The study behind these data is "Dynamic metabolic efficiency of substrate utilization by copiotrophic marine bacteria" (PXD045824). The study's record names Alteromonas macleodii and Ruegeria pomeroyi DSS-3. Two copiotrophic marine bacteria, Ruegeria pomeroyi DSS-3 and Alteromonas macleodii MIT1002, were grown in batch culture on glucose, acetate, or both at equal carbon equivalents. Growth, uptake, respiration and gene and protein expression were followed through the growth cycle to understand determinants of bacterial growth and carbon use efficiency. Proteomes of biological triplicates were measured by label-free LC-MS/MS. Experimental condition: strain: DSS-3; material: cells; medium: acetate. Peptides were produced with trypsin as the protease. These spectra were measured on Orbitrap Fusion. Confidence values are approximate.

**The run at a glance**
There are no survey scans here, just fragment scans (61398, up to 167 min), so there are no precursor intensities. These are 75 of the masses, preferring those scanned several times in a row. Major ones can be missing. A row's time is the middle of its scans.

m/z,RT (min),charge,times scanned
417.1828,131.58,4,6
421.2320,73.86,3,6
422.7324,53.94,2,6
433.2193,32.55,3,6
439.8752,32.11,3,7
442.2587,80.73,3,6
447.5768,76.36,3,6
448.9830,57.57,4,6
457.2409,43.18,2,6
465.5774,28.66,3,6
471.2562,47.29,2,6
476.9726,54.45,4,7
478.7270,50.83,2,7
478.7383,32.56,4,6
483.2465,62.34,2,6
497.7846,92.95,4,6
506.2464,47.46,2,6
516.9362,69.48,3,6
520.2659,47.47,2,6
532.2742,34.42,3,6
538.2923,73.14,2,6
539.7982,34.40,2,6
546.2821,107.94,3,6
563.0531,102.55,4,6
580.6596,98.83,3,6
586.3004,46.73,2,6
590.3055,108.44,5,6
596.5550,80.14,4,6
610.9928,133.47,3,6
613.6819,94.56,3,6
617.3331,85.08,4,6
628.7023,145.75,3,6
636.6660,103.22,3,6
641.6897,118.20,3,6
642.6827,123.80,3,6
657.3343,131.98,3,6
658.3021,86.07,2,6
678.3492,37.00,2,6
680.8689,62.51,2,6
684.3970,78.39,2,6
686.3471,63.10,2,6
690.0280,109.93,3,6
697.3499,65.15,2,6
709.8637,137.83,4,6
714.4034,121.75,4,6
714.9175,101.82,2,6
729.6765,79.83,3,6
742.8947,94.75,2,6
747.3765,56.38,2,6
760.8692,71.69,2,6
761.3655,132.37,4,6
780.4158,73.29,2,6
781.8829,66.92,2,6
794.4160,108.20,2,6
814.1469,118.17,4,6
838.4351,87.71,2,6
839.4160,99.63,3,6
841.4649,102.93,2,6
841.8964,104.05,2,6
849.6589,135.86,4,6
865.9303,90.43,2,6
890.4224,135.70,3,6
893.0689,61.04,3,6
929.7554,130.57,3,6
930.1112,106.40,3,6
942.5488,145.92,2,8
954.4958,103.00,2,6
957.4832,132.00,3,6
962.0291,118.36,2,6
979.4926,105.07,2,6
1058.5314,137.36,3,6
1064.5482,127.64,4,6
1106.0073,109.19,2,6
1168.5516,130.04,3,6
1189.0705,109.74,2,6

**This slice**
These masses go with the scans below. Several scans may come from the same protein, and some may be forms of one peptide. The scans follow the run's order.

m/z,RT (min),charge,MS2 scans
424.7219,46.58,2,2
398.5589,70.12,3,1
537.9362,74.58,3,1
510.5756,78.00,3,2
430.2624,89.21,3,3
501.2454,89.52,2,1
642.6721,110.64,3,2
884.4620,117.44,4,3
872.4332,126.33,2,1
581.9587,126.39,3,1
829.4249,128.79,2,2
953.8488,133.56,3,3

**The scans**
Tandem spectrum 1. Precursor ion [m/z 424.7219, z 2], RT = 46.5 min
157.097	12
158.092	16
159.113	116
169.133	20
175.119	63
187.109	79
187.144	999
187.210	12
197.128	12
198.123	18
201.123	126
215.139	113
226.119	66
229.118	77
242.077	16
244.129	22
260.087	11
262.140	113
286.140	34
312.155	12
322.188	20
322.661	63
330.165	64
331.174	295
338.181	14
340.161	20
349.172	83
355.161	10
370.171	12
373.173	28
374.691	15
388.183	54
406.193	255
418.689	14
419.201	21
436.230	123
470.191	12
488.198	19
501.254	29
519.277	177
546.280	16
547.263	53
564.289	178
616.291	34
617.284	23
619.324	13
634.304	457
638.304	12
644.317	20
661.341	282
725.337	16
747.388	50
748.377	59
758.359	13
Candidate: TLDIGSDK [0.99]
Source protein: phosphoenolpyruvate--protein phosphotransferase (SPO3034, Q5LP18)
Fragment ions:
157.097	12	?
158.092	16	?
159.113	116	?
169.133	20	?
175.119	63	?
187.109	79	?
187.144	999	a2
187.210	12	?
197.128	12	b2-H2O
198.123	18	?
201.123	126	internal LD-CO
215.139	113	b2
226.119	66	?
229.118	77	internal LD
242.077	16	internal GSD-H2O
244.129	22	y2-H2O
260.087	11	internal GSD
262.140	113	y2
286.140	34	internal DIG
312.155	12	b3-H2O
322.188	20	?
322.661	63	?
330.165	64	b3
331.174	295	?
338.181	14	?
340.161	20	?
349.172	83	y3
355.161	10	?
370.171	12	?
373.173	28	internal DIGS
374.691	15	?
388.183	54	y4-H2O
406.193	255	y4
418.689	14	?
419.201	21	?
436.230	123	?
470.191	12	?
488.198	19	?
501.254	29	?
519.277	177	y5
546.280	16	?
547.263	53	?
564.289	178	?
616.291	34	y6-H2O
617.284	23	y6-NH3
619.324	13	?
634.304	457	y6
638.304	12	?
644.317	20	?
661.341	282	?
725.337	16	?
747.388	50	y7
748.377	59	?
758.359	13	?
Another precursor seems to contribute: VSPQNFR (2+), giving 175.119 y1, 187.109 b2, 322.188 y2, 436.230 y3, 564.289 y4, 661.341 y5, 748.377 y6

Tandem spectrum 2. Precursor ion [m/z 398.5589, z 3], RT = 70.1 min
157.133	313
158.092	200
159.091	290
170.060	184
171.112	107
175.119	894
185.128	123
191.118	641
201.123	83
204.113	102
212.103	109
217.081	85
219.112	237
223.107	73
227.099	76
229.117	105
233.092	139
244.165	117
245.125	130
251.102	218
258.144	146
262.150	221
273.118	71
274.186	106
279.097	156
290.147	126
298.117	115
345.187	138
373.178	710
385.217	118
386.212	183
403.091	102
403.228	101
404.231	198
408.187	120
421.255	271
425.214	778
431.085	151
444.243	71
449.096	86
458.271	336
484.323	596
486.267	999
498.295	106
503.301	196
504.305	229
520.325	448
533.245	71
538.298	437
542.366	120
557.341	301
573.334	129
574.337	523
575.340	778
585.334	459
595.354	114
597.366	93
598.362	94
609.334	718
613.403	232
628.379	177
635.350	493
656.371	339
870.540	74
Candidate: RSELVALYSR [0.99]
Source protein: phosphoenolpyruvate--protein phosphotransferase (SPO3034, Q5LP18)
Fragment ions:
157.133	313	?
158.092	200	y1-NH3
159.091	290	?
170.060	184	?
171.112	107	?
175.119	894	y1
185.128	123	?
191.118	641	?
201.123	83	?
204.113	102	?
212.103	109	?
217.081	85	?
219.112	237	?
223.107	73	?
227.099	76	?
229.117	105	?
233.092	139	?
244.165	117	?
245.125	130	y2-NH3
251.102	218	?
258.144	146	?
262.150	221	y2
273.118	71	?
274.186	106	?
279.097	156	?
290.147	126	?
298.117	115	?
345.187	138	a3
373.178	710	b3
385.217	118	?
386.212	183	?
403.091	102	?
403.228	101	?
404.231	198	?
408.187	120	y3-NH3
421.255	271	?
425.214	778	y3
431.085	151	?
444.243	71	?
449.096	86	?
458.271	336	a4
484.323	596	?
486.267	999	b4
498.295	106	?
503.301	196	?
504.305	229	?
520.325	448	?
533.245	71	?
538.298	437	y4
542.366	120	?
557.341	301	a5
573.334	129	?
574.337	523	?
575.340	778	?
585.334	459	b5
595.354	114	?
597.366	93	?
598.362	94	?
609.334	718	y5
613.403	232	?
628.379	177	a6
635.350	493	?
656.371	339	b6
870.540	74	?

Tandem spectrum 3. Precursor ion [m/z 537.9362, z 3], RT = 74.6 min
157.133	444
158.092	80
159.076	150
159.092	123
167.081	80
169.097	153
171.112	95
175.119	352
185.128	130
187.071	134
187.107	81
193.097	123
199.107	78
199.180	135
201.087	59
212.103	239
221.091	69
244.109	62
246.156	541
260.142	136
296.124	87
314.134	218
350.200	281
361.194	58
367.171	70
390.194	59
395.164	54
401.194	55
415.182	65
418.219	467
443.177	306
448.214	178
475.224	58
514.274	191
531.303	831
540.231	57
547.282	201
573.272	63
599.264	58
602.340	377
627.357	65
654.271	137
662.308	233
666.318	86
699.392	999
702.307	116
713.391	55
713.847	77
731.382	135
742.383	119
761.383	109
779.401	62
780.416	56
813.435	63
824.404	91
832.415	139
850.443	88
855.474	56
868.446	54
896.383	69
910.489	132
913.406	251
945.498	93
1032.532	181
Candidate: MKPTDEPNPALGWR [0.99]
Source protein: phosphoenolpyruvate--protein phosphotransferase (SPO3034, Q5LP18)
Fragment ions:
157.133	444	internal AL-CO
158.092	80	y1-NH3
159.076	150	?
159.092	123	Imm-W
167.081	80	?
169.097	153	internal PA
171.112	95	internal LG
175.119	352	y1
185.128	130	internal AL
187.071	134	?
187.107	81	?
193.097	123	?
199.107	78	internal PT
199.180	135	?
201.087	59	?
212.103	239	internal PN
221.091	69	?
244.109	62	internal GW
246.156	541	?
260.142	136	b2
296.124	87	internal PTD-H2O
314.134	218	internal PTD
350.200	281	y6^2
361.194	58	y2
367.171	70	?
390.194	59	?
395.164	54	?
401.194	55	y3-NH3
415.182	65	?
418.219	467	y3
443.177	306	internal PTDE
448.214	178	?
475.224	58	?
514.274	191	y4-NH3
531.303	831	y4
540.231	57	internal PTDEP
547.282	201	?
573.272	63	b5
599.264	58	?
602.340	377	y5
627.357	65	?
654.271	137	internal PTDEPN
662.308	233	?
666.318	86	?
699.392	999	y6
702.307	116	b6
713.391	55	?
713.847	77	?
731.382	135	?
742.383	119	?
761.383	109	?
779.401	62	?
780.416	56	?
813.435	63	y7
824.404	91	?
832.415	139	?
850.443	88	?
855.474	56	?
868.446	54	?
896.383	69	b8-NH3
910.489	132	y8
913.406	251	b8
945.498	93	?
1032.532	181	?

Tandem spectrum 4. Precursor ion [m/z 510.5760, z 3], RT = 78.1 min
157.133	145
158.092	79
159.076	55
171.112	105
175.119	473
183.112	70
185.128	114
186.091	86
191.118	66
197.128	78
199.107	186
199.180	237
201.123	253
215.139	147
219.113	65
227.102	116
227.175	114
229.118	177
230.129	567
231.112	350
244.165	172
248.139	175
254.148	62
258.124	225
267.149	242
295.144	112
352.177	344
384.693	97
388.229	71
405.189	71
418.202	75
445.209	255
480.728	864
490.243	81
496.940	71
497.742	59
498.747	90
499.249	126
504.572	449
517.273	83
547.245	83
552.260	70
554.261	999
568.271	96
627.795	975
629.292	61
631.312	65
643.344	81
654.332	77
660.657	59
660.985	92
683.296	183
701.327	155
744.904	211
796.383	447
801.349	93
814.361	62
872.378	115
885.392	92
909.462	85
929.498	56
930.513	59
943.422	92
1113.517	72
Candidate: QFFFAADRENER [0.99]
Source protein: phosphoenolpyruvate--protein phosphotransferase (SPO3034, Q5LP18)
Fragment ions:
157.133	145	?
158.092	79	y1-NH3
159.076	55	?
171.112	105	?
175.119	473	y1
183.112	70	?
185.128	114	?
186.091	86	?
191.118	66	internal FA-CO
197.128	78	?
199.107	186	?
199.180	237	?
201.123	253	?
215.139	147	?
219.113	65	internal FA
227.102	116	?
227.175	114	?
229.118	177	?
230.129	567	?
231.112	350	?
244.165	172	?
248.139	175	a2
254.148	62	?
258.124	225	b2-H2O
267.149	242	internal FF-CO
295.144	112	internal FF
352.177	344	y5^2
384.693	97	?
388.229	71	?
405.189	71	b3-H2O
418.202	75	y3
445.209	255	y7^2
480.728	864	y8^2
490.243	81	?
496.940	71	?
497.742	59	?
498.747	90	?
499.249	126	?
504.572	449	prec-H2O^3
517.273	83	?
547.245	83	y4
552.260	70	b4-H2O
554.261	999	y9^2
568.271	96	?
627.795	975	y10^2
629.292	61	?
631.312	65	?
643.344	81	?
654.332	77	?
660.657	59	?
660.985	92	?
683.296	183	?
701.327	155	y11^2
744.904	211	?
796.383	447	?
801.349	93	y6-NH3
814.361	62	?
872.378	115	y7-NH3
885.392	92	?
909.462	85	?
929.498	56	?
930.513	59	?
943.422	92	y8-NH3
1113.517	72	?
Another precursor seems to contribute: VELPEPVRYDHVEVAC[+57.0215]HEVNR (5+), giving 229.118 b2, 388.229 y3, 517.273 y4, 654.332 y5, 814.361 y6, 885.392 y7

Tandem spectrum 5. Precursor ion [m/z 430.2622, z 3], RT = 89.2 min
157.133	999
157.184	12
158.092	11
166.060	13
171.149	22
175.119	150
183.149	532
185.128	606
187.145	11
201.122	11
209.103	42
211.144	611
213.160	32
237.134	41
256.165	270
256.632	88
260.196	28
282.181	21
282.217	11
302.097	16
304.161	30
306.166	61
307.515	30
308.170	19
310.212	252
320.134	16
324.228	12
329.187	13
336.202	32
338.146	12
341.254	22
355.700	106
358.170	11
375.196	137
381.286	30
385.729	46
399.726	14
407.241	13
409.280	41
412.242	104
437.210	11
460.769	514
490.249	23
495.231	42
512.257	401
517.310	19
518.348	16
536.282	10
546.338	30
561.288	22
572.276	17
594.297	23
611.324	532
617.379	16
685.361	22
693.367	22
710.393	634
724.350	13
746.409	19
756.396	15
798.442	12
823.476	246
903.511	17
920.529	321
Candidate: ALAIPLVVHAER [0.99]
Source protein: phosphoenolpyruvate--protein phosphotransferase (SPO3034, Q5LP18)
Fragment ions:
157.133	999	a2
157.184	12	?
158.092	11	y1-NH3
166.060	13	?
171.149	22	?
175.119	150	y1
183.149	532	internal IP-CO
185.128	606	b2
187.145	11	?
201.122	11	?
209.103	42	internal HA
211.144	611	internal IP
213.160	32	internal LV
237.134	41	internal VH
256.165	270	b3
256.632	88	y4^2
260.196	28	?
282.181	21	internal AIP
282.217	11	?
302.097	16	?
304.161	30	y2
306.166	61	y5^2
307.515	30	?
308.170	19	internal VHA
310.212	252	internal PLV
320.134	16	internal HAE-H2O
324.228	12	internal IPL
329.187	13	?
336.202	32	internal VVH
338.146	12	internal HAE
341.254	22	?
355.700	106	y6^2
358.170	11	y3-NH3
375.196	137	y3
381.286	30	?
385.729	46	?
399.726	14	?
407.241	13	internal VVHA
409.280	41	internal PLVV
412.242	104	y7^2
437.210	11	?
460.769	514	y8^2
490.249	23	?
495.231	42	y4-NH3
512.257	401	y4
517.310	19	y9^2
518.348	16	?
536.282	10	?
546.338	30	internal PLVVH
561.288	22	?
572.276	17	?
594.297	23	y5-NH3
611.324	532	y5
617.379	16	internal PLVVHA
685.361	22	?
693.367	22	y6-NH3
710.393	634	y6
724.350	13	?
746.409	19	?
756.396	15	?
798.442	12	?
823.476	246	y7
903.511	17	?
920.529	321	y8

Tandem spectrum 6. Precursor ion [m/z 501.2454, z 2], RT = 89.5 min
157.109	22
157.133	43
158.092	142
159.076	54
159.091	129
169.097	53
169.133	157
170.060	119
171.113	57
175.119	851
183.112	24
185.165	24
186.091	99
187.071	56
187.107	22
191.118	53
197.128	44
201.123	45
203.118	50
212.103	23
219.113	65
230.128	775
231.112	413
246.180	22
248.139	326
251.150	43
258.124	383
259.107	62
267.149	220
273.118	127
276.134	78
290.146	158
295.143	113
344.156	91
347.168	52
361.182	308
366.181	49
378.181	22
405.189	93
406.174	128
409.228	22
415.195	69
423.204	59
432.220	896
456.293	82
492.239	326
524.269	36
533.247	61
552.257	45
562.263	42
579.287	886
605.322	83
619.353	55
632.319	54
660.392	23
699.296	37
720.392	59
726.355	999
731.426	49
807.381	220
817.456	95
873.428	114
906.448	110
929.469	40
Candidate: QFFFAADR [0.99]
Source protein: phosphoenolpyruvate--protein phosphotransferase (SPO3034, Q5LP18)
Fragment ions:
157.109	22	y1-H2O
157.133	43	?
158.092	142	y1-NH3
159.076	54	internal AD-CO
159.091	129	?
169.097	53	?
169.133	157	?
170.060	119	?
171.113	57	?
175.119	851	y1
183.112	24	?
185.165	24	?
186.091	99	?
187.071	56	internal AD
187.107	22	?
191.118	53	internal FA-CO
197.128	44	?
201.123	45	?
203.118	50	?
212.103	23	?
219.113	65	internal FA
230.128	775	?
231.112	413	?
246.180	22	?
248.139	326	a2
251.150	43	?
258.124	383	b2-H2O
259.107	62	b2-NH3
267.149	220	internal FF-CO
273.118	127	y2-NH3
276.134	78	b2
290.146	158	y2
295.143	113	internal FF
344.156	91	y3-NH3
347.168	52	?
361.182	308	y3
366.181	49	internal FFA
378.181	22	?
405.189	93	b3-H2O
406.174	128	b3-NH3
409.228	22	?
415.195	69	y4-NH3
423.204	59	b3
432.220	896	y4
456.293	82	?
492.239	326	prec-H2O^2
524.269	36	?
533.247	61	?
552.257	45	b4-H2O
562.263	42	y5-NH3
579.287	886	y5
605.322	83	?
619.353	55	?
632.319	54	?
660.392	23	?
699.296	37	?
720.392	59	?
726.355	999	y6
731.426	49	?
807.381	220	?
817.456	95	?
873.428	114	y7
906.448	110	?
929.469	40	?

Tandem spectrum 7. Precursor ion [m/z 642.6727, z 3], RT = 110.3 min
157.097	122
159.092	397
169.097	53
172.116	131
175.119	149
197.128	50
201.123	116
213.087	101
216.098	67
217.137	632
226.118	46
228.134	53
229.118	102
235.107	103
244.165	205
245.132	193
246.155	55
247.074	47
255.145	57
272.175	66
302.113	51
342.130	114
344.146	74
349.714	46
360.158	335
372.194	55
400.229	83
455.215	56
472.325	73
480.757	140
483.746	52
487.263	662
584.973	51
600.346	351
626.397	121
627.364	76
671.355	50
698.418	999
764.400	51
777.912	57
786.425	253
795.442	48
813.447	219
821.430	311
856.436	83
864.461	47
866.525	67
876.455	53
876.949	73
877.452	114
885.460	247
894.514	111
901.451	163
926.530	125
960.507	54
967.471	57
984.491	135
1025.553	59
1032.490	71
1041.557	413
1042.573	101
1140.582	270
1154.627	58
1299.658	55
Candidate: GVQSVRPAVMDWLSQRP [0.99]
Source protein: phosphoenolpyruvate--protein phosphotransferase (SPO3034, Q5LP18)
Fragment ions:
157.097	122	b2
159.092	397	Imm-W
169.097	53	?
172.116	131	?
175.119	149	?
197.128	50	?
201.123	116	?
213.087	101	?
216.098	67	?
217.137	632	?
226.118	46	?
228.134	53	?
229.118	102	?
235.107	103	?
244.165	205	?
245.132	193	?
246.155	55	?
247.074	47	?
255.145	57	y2-NH3
272.175	66	y2
302.113	51	?
342.130	114	?
344.146	74	?
349.714	46	?
360.158	335	?
372.194	55	?
400.229	83	y3
455.215	56	?
472.325	73	?
480.757	140	?
483.746	52	?
487.263	662	y4
584.973	51	?
600.346	351	y5
626.397	121	?
627.364	76	?
671.355	50	?
698.418	999	?
764.400	51	?
777.912	57	y13^2
786.425	253	y6
795.442	48	b8
813.447	219	?
821.430	311	y14^2
856.436	83	?
864.461	47	?
866.525	67	a9
876.455	53	y15-H2O^2
876.949	73	y15-NH3^2
877.452	114	y15-NH3^2 M+1
885.460	247	y15^2
894.514	111	b9
901.451	163	y7
926.530	125	?
960.507	54	?
967.471	57	?
984.491	135	?
1025.553	59	b10
1032.490	71	y8
1041.557	413	?
1042.573	101	?
1140.582	270	b11
1154.627	58	?
1299.658	55	y11

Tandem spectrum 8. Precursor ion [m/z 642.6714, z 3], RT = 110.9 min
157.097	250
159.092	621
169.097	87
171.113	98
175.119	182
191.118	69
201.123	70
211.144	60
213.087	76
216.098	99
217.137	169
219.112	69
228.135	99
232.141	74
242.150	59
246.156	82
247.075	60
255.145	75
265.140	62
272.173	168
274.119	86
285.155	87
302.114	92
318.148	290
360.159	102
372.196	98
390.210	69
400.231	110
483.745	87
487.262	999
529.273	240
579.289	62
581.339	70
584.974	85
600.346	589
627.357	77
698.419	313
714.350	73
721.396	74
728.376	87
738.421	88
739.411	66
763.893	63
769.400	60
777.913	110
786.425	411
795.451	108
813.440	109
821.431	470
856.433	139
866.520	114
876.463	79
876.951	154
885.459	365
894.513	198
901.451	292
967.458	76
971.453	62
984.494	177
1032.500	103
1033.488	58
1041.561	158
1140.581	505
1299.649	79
The same precursor as scan 7. The peaks in common include scan 7's y5, y6, y7, y8, y11, y13^2, y14^2 and y15^2.
Candidate: GVQSVRPAVMDWLSQRP [0.99]
Source protein: phosphoenolpyruvate--protein phosphotransferase (SPO3034, Q5LP18)
Fragment ions:
157.097	250	b2
159.092	621	Imm-W
169.097	87	internal PA
171.113	98	internal AV
175.119	182	?
191.118	69	?
201.123	70	internal LS
211.144	60	?
213.087	76	?
216.098	99	internal QS
217.137	169	?
219.112	69	?
228.135	99	internal VQ
232.141	74	?
242.150	59	?
246.156	82	?
247.075	60	internal MD
255.145	75	y2-NH3
265.140	62	?
272.173	168	y2
274.119	86	internal DW-CO
285.155	87	b3
302.114	92	internal DW
318.148	290	?
360.159	102	?
372.196	98	internal SQR
390.210	69	?
400.231	110	y3
483.745	87	?
487.262	999	y4
529.273	240	?
579.289	62	?
581.339	70	?
584.974	85	?
600.346	589	y5
627.357	77	b6
698.419	313	?
714.350	73	?
721.396	74	?
728.376	87	y12^2
738.421	88	?
739.411	66	?
763.893	63	b14^2
769.400	60	y6-NH3
777.913	110	y13^2
786.425	411	y6
795.451	108	b8
813.440	109	?
821.431	470	y14^2
856.433	139	?
866.520	114	a9
876.463	79	?
876.951	154	y15-NH3^2
885.459	365	y15^2
894.513	198	b9
901.451	292	y7
967.458	76	?
971.453	62	?
984.494	177	?
1032.500	103	y8
1033.488	58	?
1041.561	158	?
1140.581	505	b11
1299.649	79	y11

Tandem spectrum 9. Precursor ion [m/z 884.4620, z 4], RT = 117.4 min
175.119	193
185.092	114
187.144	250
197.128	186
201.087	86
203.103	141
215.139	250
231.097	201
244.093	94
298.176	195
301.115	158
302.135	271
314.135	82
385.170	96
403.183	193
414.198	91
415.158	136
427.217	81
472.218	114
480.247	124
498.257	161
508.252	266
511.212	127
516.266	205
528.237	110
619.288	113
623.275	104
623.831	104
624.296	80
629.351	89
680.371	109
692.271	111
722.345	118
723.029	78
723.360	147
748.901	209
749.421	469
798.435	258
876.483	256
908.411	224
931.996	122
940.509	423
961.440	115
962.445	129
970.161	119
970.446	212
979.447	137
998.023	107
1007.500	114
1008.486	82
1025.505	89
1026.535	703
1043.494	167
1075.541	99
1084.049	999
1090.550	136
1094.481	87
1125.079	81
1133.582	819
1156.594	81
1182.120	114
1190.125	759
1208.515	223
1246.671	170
Candidate: ITTEALNGDQILVDGDQGVVHLRPEDSVVAAFR [0.99]
Source protein: phosphoenolpyruvate--protein phosphotransferase (SPO3034, Q5LP18)
Fragment ions:
175.119	193	y1
185.092	114	internal TT-H2O
187.144	250	a2
197.128	186	b2-H2O
201.087	86	internal EA
203.103	141	internal TT
215.139	250	b2
231.097	201	internal TE
244.093	94	internal DQ
298.176	195	b3-H2O
301.115	158	internal GDQ
302.135	271	internal TEA
314.135	82	?
385.170	96	?
403.183	193	internal TTEA
414.198	91	internal GDQI
415.158	136	internal NGDQ
427.217	81	b4-H2O
472.218	114	?
480.247	124	?
498.257	161	b5-H2O
508.252	266	?
511.212	127	?
516.266	205	b5
528.237	110	?
619.288	113	?
623.275	104	?
623.831	104	y11^2
624.296	80	?
629.351	89	b6
680.371	109	y12^2
692.271	111	?
722.345	118	?
723.029	78	y20^3
723.360	147	y20^3 M+1
748.901	209	y13^2
749.421	469	?
798.435	258	y14^2
876.483	256	y16^2
908.411	224	?
931.996	122	y17-NH3^2
940.509	423	y17^2
961.440	115	?
962.445	129	?
970.161	119	?
970.446	212	?
979.447	137	?
998.023	107	y18^2
1007.500	114	?
1008.486	82	?
1025.505	89	?
1026.535	703	y19^2
1043.494	167	b10
1075.541	99	y20-NH3^2
1084.049	999	y20^2
1090.550	136	y10
1094.481	87	?
1125.079	81	y21-NH3^2
1133.582	819	y21^2
1156.594	81	b11
1182.120	114	?
1190.125	759	y22^2
1208.515	223	?
1246.671	170	?
Another precursor seems to contribute: MGTEGAYPPYNFINDAGEVDGFER (3+), giving 508.252 y4, 623.275 y5, 722.345 y6, 908.411 y8, 979.447 y9, 1094.481 y10, 1208.515 y11

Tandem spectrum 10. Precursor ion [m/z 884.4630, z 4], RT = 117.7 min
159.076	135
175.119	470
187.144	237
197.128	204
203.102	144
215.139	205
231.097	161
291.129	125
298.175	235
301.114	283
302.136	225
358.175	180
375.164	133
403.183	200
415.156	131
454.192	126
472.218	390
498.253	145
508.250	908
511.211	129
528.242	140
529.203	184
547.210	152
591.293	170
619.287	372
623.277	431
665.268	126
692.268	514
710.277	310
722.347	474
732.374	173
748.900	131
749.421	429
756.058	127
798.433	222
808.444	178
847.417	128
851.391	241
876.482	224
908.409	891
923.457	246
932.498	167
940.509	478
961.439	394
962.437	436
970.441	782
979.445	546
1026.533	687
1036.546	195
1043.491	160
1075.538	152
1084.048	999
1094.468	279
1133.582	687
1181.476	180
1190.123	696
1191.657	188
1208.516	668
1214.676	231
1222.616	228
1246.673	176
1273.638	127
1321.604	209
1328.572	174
Same precursor as scan 9 and at about the same time. Recurring here: scan 9's y13^2, y14^2, y16^2, y17^2, y19^2, y20^2, y21^2 and y22^2.
Candidate: ITTEALNGDQILVDGDQGVVHLRPEDSVVAAFR [0.90]
Source protein: phosphoenolpyruvate--protein phosphotransferase (SPO3034, Q5LP18)
Fragment ions:
159.076	135	?
175.119	470	y1
187.144	237	a2
197.128	204	b2-H2O
203.102	144	?
215.139	205	b2
231.097	161	?
291.129	125	?
298.175	235	b3-H2O
301.114	283	internal GDQ
302.136	225	internal TEA
358.175	180	?
375.164	133	?
403.183	200	internal TTEA
415.156	131	internal NGDQ
454.192	126	?
472.218	390	?
498.253	145	b5-H2O
508.250	908	?
511.211	129	?
528.242	140	?
529.203	184	?
547.210	152	?
591.293	170	?
619.287	372	?
623.277	431	?
665.268	126	?
692.268	514	?
710.277	310	?
722.347	474	?
732.374	173	?
748.900	131	y13^2
749.421	429	?
756.058	127	y21^3
798.433	222	y14^2
808.444	178	?
847.417	128	?
851.391	241	?
876.482	224	y16^2
908.409	891	?
923.457	246	?
932.498	167	?
940.509	478	y17^2
961.439	394	?
962.437	436	?
970.441	782	?
979.445	546	?
1026.533	687	y19^2
1036.546	195	?
1043.491	160	b10
1075.538	152	y20-NH3^2
1084.048	999	y20^2
1094.468	279	?
1133.582	687	y21^2
1181.476	180	?
1190.123	696	y22^2
1191.657	188	?
1208.516	668	?
1214.676	231	?
1222.616	228	?
1246.673	176	?
1273.638	127	?
1321.604	209	?
1328.572	174	?
Another precursor seems to contribute: MGTEGAYPPYNFINDAGEVDGFER (3+), giving 508.250 y4, 623.277 y5, 710.277 b7, 722.347 y6, 851.391 y7, 908.409 y8, 979.445 y9, 1094.468 y10, 1208.516 y11, 1321.604 y12

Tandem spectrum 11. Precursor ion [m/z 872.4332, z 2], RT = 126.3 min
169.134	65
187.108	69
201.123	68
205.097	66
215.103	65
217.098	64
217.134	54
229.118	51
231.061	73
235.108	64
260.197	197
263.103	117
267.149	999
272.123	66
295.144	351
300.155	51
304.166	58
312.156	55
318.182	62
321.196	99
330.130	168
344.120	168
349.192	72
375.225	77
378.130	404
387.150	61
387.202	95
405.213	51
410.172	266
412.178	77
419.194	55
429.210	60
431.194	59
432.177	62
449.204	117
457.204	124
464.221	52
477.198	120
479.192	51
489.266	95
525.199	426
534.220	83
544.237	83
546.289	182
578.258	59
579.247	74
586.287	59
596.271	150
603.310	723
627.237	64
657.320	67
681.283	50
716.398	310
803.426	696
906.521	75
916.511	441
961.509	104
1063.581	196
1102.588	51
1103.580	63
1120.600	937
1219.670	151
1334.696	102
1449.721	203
Candidate: FFDDVGFLSIGGNDLK [0.99]
Source protein: phosphoenolpyruvate--protein phosphotransferase (SPO3034, Q5LP18)
Fragment ions:
169.134	65	?
187.108	69	internal DV-CO
201.123	68	internal LS
205.097	66	internal GF
215.103	65	internal DV
217.098	64	?
217.134	54	?
229.118	51	internal DL
231.061	73	internal DD
235.108	64	internal FD-CO
260.197	197	y2
263.103	117	internal FD
267.149	999	a2
272.123	66	internal DVG
295.144	351	b2
300.155	51	?
304.166	58	internal VGF
312.156	55	?
318.182	62	internal GFL
321.196	99	?
330.130	168	internal DDV
344.120	168	internal GGND
349.192	72	?
375.225	77	y3
378.130	404	internal FDD
387.150	61	internal DDVG
387.202	95	?
405.213	51	internal GFLS
410.172	266	b3
412.178	77	?
419.194	55	internal DVGF
429.210	60	?
431.194	59	?
432.177	62	?
449.204	117	?
457.204	124	?
464.221	52	?
477.198	120	internal FDDV
479.192	51	?
489.266	95	y4
525.199	426	b4
534.220	83	?
544.237	83	?
546.289	182	y5
578.258	59	?
579.247	74	?
586.287	59	y6-NH3
596.271	150	?
603.310	723	y6
627.237	64	?
657.320	67	?
681.283	50	b6
716.398	310	y7
803.426	696	y8
906.521	75	?
916.511	441	y9
961.509	104	?
1063.581	196	y10
1102.588	51	y11-H2O
1103.580	63	y11-NH3
1120.600	937	y11
1219.670	151	y12
1334.696	102	y13
1449.721	203	y14

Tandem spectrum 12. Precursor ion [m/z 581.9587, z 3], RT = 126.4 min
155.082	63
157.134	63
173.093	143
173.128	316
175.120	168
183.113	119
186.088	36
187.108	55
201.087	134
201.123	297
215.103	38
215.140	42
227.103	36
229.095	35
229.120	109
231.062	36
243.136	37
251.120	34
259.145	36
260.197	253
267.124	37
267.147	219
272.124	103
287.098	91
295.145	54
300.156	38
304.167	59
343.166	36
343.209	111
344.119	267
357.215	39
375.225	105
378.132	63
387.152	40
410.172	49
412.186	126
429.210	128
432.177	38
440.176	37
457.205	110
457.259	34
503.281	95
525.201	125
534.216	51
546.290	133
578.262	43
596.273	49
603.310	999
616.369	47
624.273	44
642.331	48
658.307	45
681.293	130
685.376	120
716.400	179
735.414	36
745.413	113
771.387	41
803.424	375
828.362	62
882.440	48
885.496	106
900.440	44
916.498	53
The same neutral mass as scan 11, in a different charge state and at about the same time. The peaks in common include scan 11's b6, y2, y3, y5, y6, y7, y8 and y9.
Candidate: FFDDVGFLSIGGNDLK [0.99]
Source protein: phosphoenolpyruvate--protein phosphotransferase (SPO3034, Q5LP18)
Fragment ions:
155.082	63	?
157.134	63	?
173.093	143	?
173.128	316	internal LS-CO
175.120	168	?
183.113	119	internal LS-H2O
186.088	36	?
187.108	55	internal DV-CO
201.087	134	?
201.123	297	internal LS
215.103	38	internal DV
215.140	42	?
227.103	36	?
229.095	35	internal GGN
229.120	109	internal DL
231.062	36	internal DD
243.136	37	?
251.120	34	?
259.145	36	?
260.197	253	y2
267.124	37	?
267.147	219	a2
272.124	103	internal DVG
287.098	91	internal GND
295.145	54	b2
300.156	38	?
304.167	59	internal VGF
343.166	36	?
343.209	111	?
344.119	267	internal GGND
357.215	39	y3-H2O
375.225	105	y3
378.132	63	internal FDD
387.152	40	internal DDVG
410.172	49	b3
412.186	126	?
429.210	128	?
432.177	38	?
440.176	37	?
457.205	110	?
457.259	34	?
503.281	95	?
525.201	125	b4
534.216	51	?
546.290	133	y5
578.262	43	?
596.273	49	a5
603.310	999	y6
616.369	47	?
624.273	44	b5
642.331	48	?
658.307	45	?
681.293	130	b6
685.376	120	?
716.400	179	y7
735.414	36	?
745.413	113	?
771.387	41	?
803.424	375	y8
828.362	62	b7
882.440	48	?
885.496	106	?
900.440	44	?
916.498	53	y9

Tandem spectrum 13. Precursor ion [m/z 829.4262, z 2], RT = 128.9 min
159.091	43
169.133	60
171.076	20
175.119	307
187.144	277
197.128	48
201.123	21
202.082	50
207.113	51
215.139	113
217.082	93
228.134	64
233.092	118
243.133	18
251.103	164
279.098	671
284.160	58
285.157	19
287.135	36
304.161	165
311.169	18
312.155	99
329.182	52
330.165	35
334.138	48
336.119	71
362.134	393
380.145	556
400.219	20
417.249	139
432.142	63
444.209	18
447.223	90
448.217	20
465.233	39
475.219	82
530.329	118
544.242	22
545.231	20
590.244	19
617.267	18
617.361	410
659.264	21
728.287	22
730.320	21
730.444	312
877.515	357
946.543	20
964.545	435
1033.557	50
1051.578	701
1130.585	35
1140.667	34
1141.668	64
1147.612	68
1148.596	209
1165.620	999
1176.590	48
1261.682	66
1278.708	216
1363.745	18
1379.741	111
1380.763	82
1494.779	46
Candidate: YDTLNSSFLSLIER [0.99]
Source protein: phosphoenolpyruvate--protein phosphotransferase (SPO3034, Q5LP18)
Fragment ions:
159.091	43	?
169.133	60	?
171.076	20	?
175.119	307	y1
187.144	277	internal TL-CO
197.128	48	internal TL-H2O
201.123	21	internal LS
202.082	50	internal NS
207.113	51	?
215.139	113	internal TL
217.082	93	internal DT
228.134	64	internal LN
233.092	118	?
243.133	18	internal IE
251.103	164	a2
279.098	671	b2
284.160	58	?
285.157	19	?
287.135	36	y2-NH3
304.161	165	y2
311.169	18	internal TLN-H2O
312.155	99	internal DTL-H2O
329.182	52	internal TLN
330.165	35	internal DTL
334.138	48	?
336.119	71	?
362.134	393	b3-H2O
380.145	556	b3
400.219	20	y3-NH3
417.249	139	y3
432.142	63	?
444.209	18	internal DTLN
447.223	90	?
448.217	20	?
465.233	39	?
475.219	82	b4-H2O
530.329	118	y4
544.242	22	?
545.231	20	?
590.244	19	b5-NH3
617.267	18	?
617.361	410	y5
659.264	21	?
728.287	22	?
730.320	21	?
730.444	312	y6
877.515	357	y7
946.543	20	y8-H2O
964.545	435	y8
1033.557	50	?
1051.578	701	y9
1130.585	35	?
1140.667	34	?
1141.668	64	?
1147.612	68	y10-H2O
1148.596	209	y10-NH3
1165.620	999	y10
1176.590	48	?
1261.682	66	y11-NH3
1278.708	216	y11
1363.745	18	?
1379.741	111	y12
1380.763	82	?
1494.779	46	y13

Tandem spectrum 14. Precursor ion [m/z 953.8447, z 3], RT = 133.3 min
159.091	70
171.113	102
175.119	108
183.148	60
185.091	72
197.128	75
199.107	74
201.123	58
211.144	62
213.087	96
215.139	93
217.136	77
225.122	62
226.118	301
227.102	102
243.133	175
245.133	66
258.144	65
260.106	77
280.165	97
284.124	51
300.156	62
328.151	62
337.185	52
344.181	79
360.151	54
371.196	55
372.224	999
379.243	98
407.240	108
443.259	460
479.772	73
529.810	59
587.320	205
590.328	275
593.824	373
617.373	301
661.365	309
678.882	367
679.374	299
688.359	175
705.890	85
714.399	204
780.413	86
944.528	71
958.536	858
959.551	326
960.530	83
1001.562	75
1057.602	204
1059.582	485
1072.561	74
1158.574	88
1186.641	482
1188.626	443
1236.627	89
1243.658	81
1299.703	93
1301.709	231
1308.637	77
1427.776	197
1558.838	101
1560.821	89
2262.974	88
Candidate: VLGHPLPETLEIGAMLETPSLAFAPQK [0.99]
Source protein: phosphoenolpyruvate--protein phosphotransferase (SPO3034, Q5LP18)
Fragment ions:
159.091	70	?
171.113	102	internal LG
175.119	108	?
183.148	60	internal PL-CO
185.091	72	internal PS
197.128	75	internal TL-H2O
199.107	74	internal TP
201.123	58	internal SL
211.144	62	internal PL
213.087	96	?
215.139	93	internal TL
217.136	77	internal ML-CO
225.122	62	internal LE-H2O
226.118	301	internal PQ
227.102	102	internal PE
243.133	175	internal LE
245.133	66	internal ML
258.144	65	y2-NH3
260.106	77	internal GAM
280.165	97	?
284.124	51	?
300.156	62	internal EIG
328.151	62	internal PET
337.185	52	?
344.181	79	internal ETL
360.151	54	?
371.196	55	?
372.224	999	y3
379.243	98	a4
407.240	108	b4
443.259	460	y4
479.772	73	y9^2
529.810	59	?
587.320	205	internal PSLAFA
590.328	275	y5
593.824	373	b11^2
617.373	301	b6
661.365	309	y6
678.882	367	b13^2
679.374	299	?
688.359	175	?
705.890	85	?
714.399	204	b14^2
780.413	86	?
944.528	71	b9
958.536	858	y9
959.551	326	?
960.530	83	?
1001.562	75	?
1057.602	204	b10
1059.582	485	y10
1072.561	74	?
1158.574	88	?
1186.641	482	b11
1188.626	443	y11
1236.627	89	?
1243.658	81	?
1299.703	93	?
1301.709	231	y12
1308.637	77	?
1427.776	197	b14
1558.838	101	b15
1560.821	89	y15
2262.974	88	?

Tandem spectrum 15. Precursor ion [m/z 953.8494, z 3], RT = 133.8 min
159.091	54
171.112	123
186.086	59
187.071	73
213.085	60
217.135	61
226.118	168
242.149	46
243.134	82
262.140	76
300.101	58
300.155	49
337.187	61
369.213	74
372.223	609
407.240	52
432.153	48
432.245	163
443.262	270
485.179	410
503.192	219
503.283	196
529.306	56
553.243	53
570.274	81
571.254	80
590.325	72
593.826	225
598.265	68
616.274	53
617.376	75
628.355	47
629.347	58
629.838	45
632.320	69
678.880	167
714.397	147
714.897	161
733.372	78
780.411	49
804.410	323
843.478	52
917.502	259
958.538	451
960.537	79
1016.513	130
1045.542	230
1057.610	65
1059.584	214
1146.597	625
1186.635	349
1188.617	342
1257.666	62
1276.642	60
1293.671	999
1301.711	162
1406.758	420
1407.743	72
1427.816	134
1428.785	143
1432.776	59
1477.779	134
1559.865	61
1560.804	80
The same precursor as scan 14. Shared peaks include scan 14's y3, y4, y5, y9, y10, y11, y12 and y15.
Candidate: VLGHPLPETLEIGAMLETPSLAFAPQK [0.99]
Source protein: phosphoenolpyruvate--protein phosphotransferase (SPO3034, Q5LP18)
Fragment ions:
159.091	54	?
171.112	123	?
186.086	59	?
187.071	73	?
213.085	60	?
217.135	61	?
226.118	168	?
242.149	46	internal IGA
243.134	82	?
262.140	76	?
300.101	58	?
300.155	49	internal EIG
337.187	61	?
369.213	74	internal PSLA
372.223	609	y3
407.240	52	b4
432.153	48	?
432.245	163	?
443.262	270	y4
485.179	410	?
503.192	219	?
503.283	196	?
529.306	56	b10^2
553.243	53	?
570.274	81	internal PETLE
571.254	80	?
590.325	72	y5
593.826	225	b11^2
598.265	68	?
616.274	53	?
617.376	75	b6
628.355	47	?
629.347	58	?
629.838	45	?
632.320	69	?
678.880	167	b13^2
714.397	147	b14^2
714.897	161	b14^2 M+1
733.372	78	?
780.411	49	?
804.410	323	?
843.478	52	b8
917.502	259	?
958.538	451	y9
960.537	79	?
1016.513	130	?
1045.542	230	?
1057.610	65	b10
1059.584	214	y10
1146.597	625	?
1186.635	349	b11
1188.617	342	y11
1257.666	62	?
1276.642	60	?
1293.671	999	?
1301.711	162	y12
1406.758	420	?
1407.743	72	?
1427.816	134	?
1428.785	143	?
1432.776	59	?
1477.779	134	?
1559.865	61	?
1560.804	80	y15

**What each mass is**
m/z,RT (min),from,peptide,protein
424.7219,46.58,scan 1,TLDIGSDK,phosphoenolpyruvate--protein phosphotransferase (Q5LP18)
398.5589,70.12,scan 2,RSELVALYSR,phosphoenolpyruvate--protein phosphotransferase (Q5LP18)
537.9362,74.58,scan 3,MKPTDEPNPALGWR,phosphoenolpyruvate--protein phosphotransferase (Q5LP18)
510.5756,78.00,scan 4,QFFFAADRENER,phosphoenolpyruvate--protein phosphotransferase (Q5LP18)
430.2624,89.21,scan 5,ALAIPLVVHAER,phosphoenolpyruvate--protein phosphotransferase (Q5LP18)
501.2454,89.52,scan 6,QFFFAADR,phosphoenolpyruvate--protein phosphotransferase (Q5LP18)
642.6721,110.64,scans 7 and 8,GVQSVRPAVMDWLSQRP,phosphoenolpyruvate--protein phosphotransferase (Q5LP18)
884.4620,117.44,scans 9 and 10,ITTEALNGDQILVDGDQGVVHLRPEDSVVAAFR,phosphoenolpyruvate--protein phosphotransferase (Q5LP18)
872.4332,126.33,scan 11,FFDDVGFLSIGGNDLK,phosphoenolpyruvate--protein phosphotransferase (Q5LP18)
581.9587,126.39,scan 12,FFDDVGFLSIGGNDLK,phosphoenolpyruvate--protein phosphotransferase (Q5LP18)
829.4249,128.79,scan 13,YDTLNSSFLSLIER,phosphoenolpyruvate--protein phosphotransferase (Q5LP18)
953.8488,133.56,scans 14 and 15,VLGHPLPETLEIGAMLETPSLAFAPQK,phosphoenolpyruvate--protein phosphotransferase (Q5LP18)

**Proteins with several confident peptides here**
- Scans 1, 2, 3, 4, 5, 6, 7, 8, 9, 10, 11, 12, 13, 14 and 15: 11 peptides of phosphoenolpyruvate--protein phosphotransferase (SPO3034, Q5LP18). These scans cover residues 371-415, 485-494, 508-515, 520-533, 590-644, 649-662 and 731-747 of its 747 residues.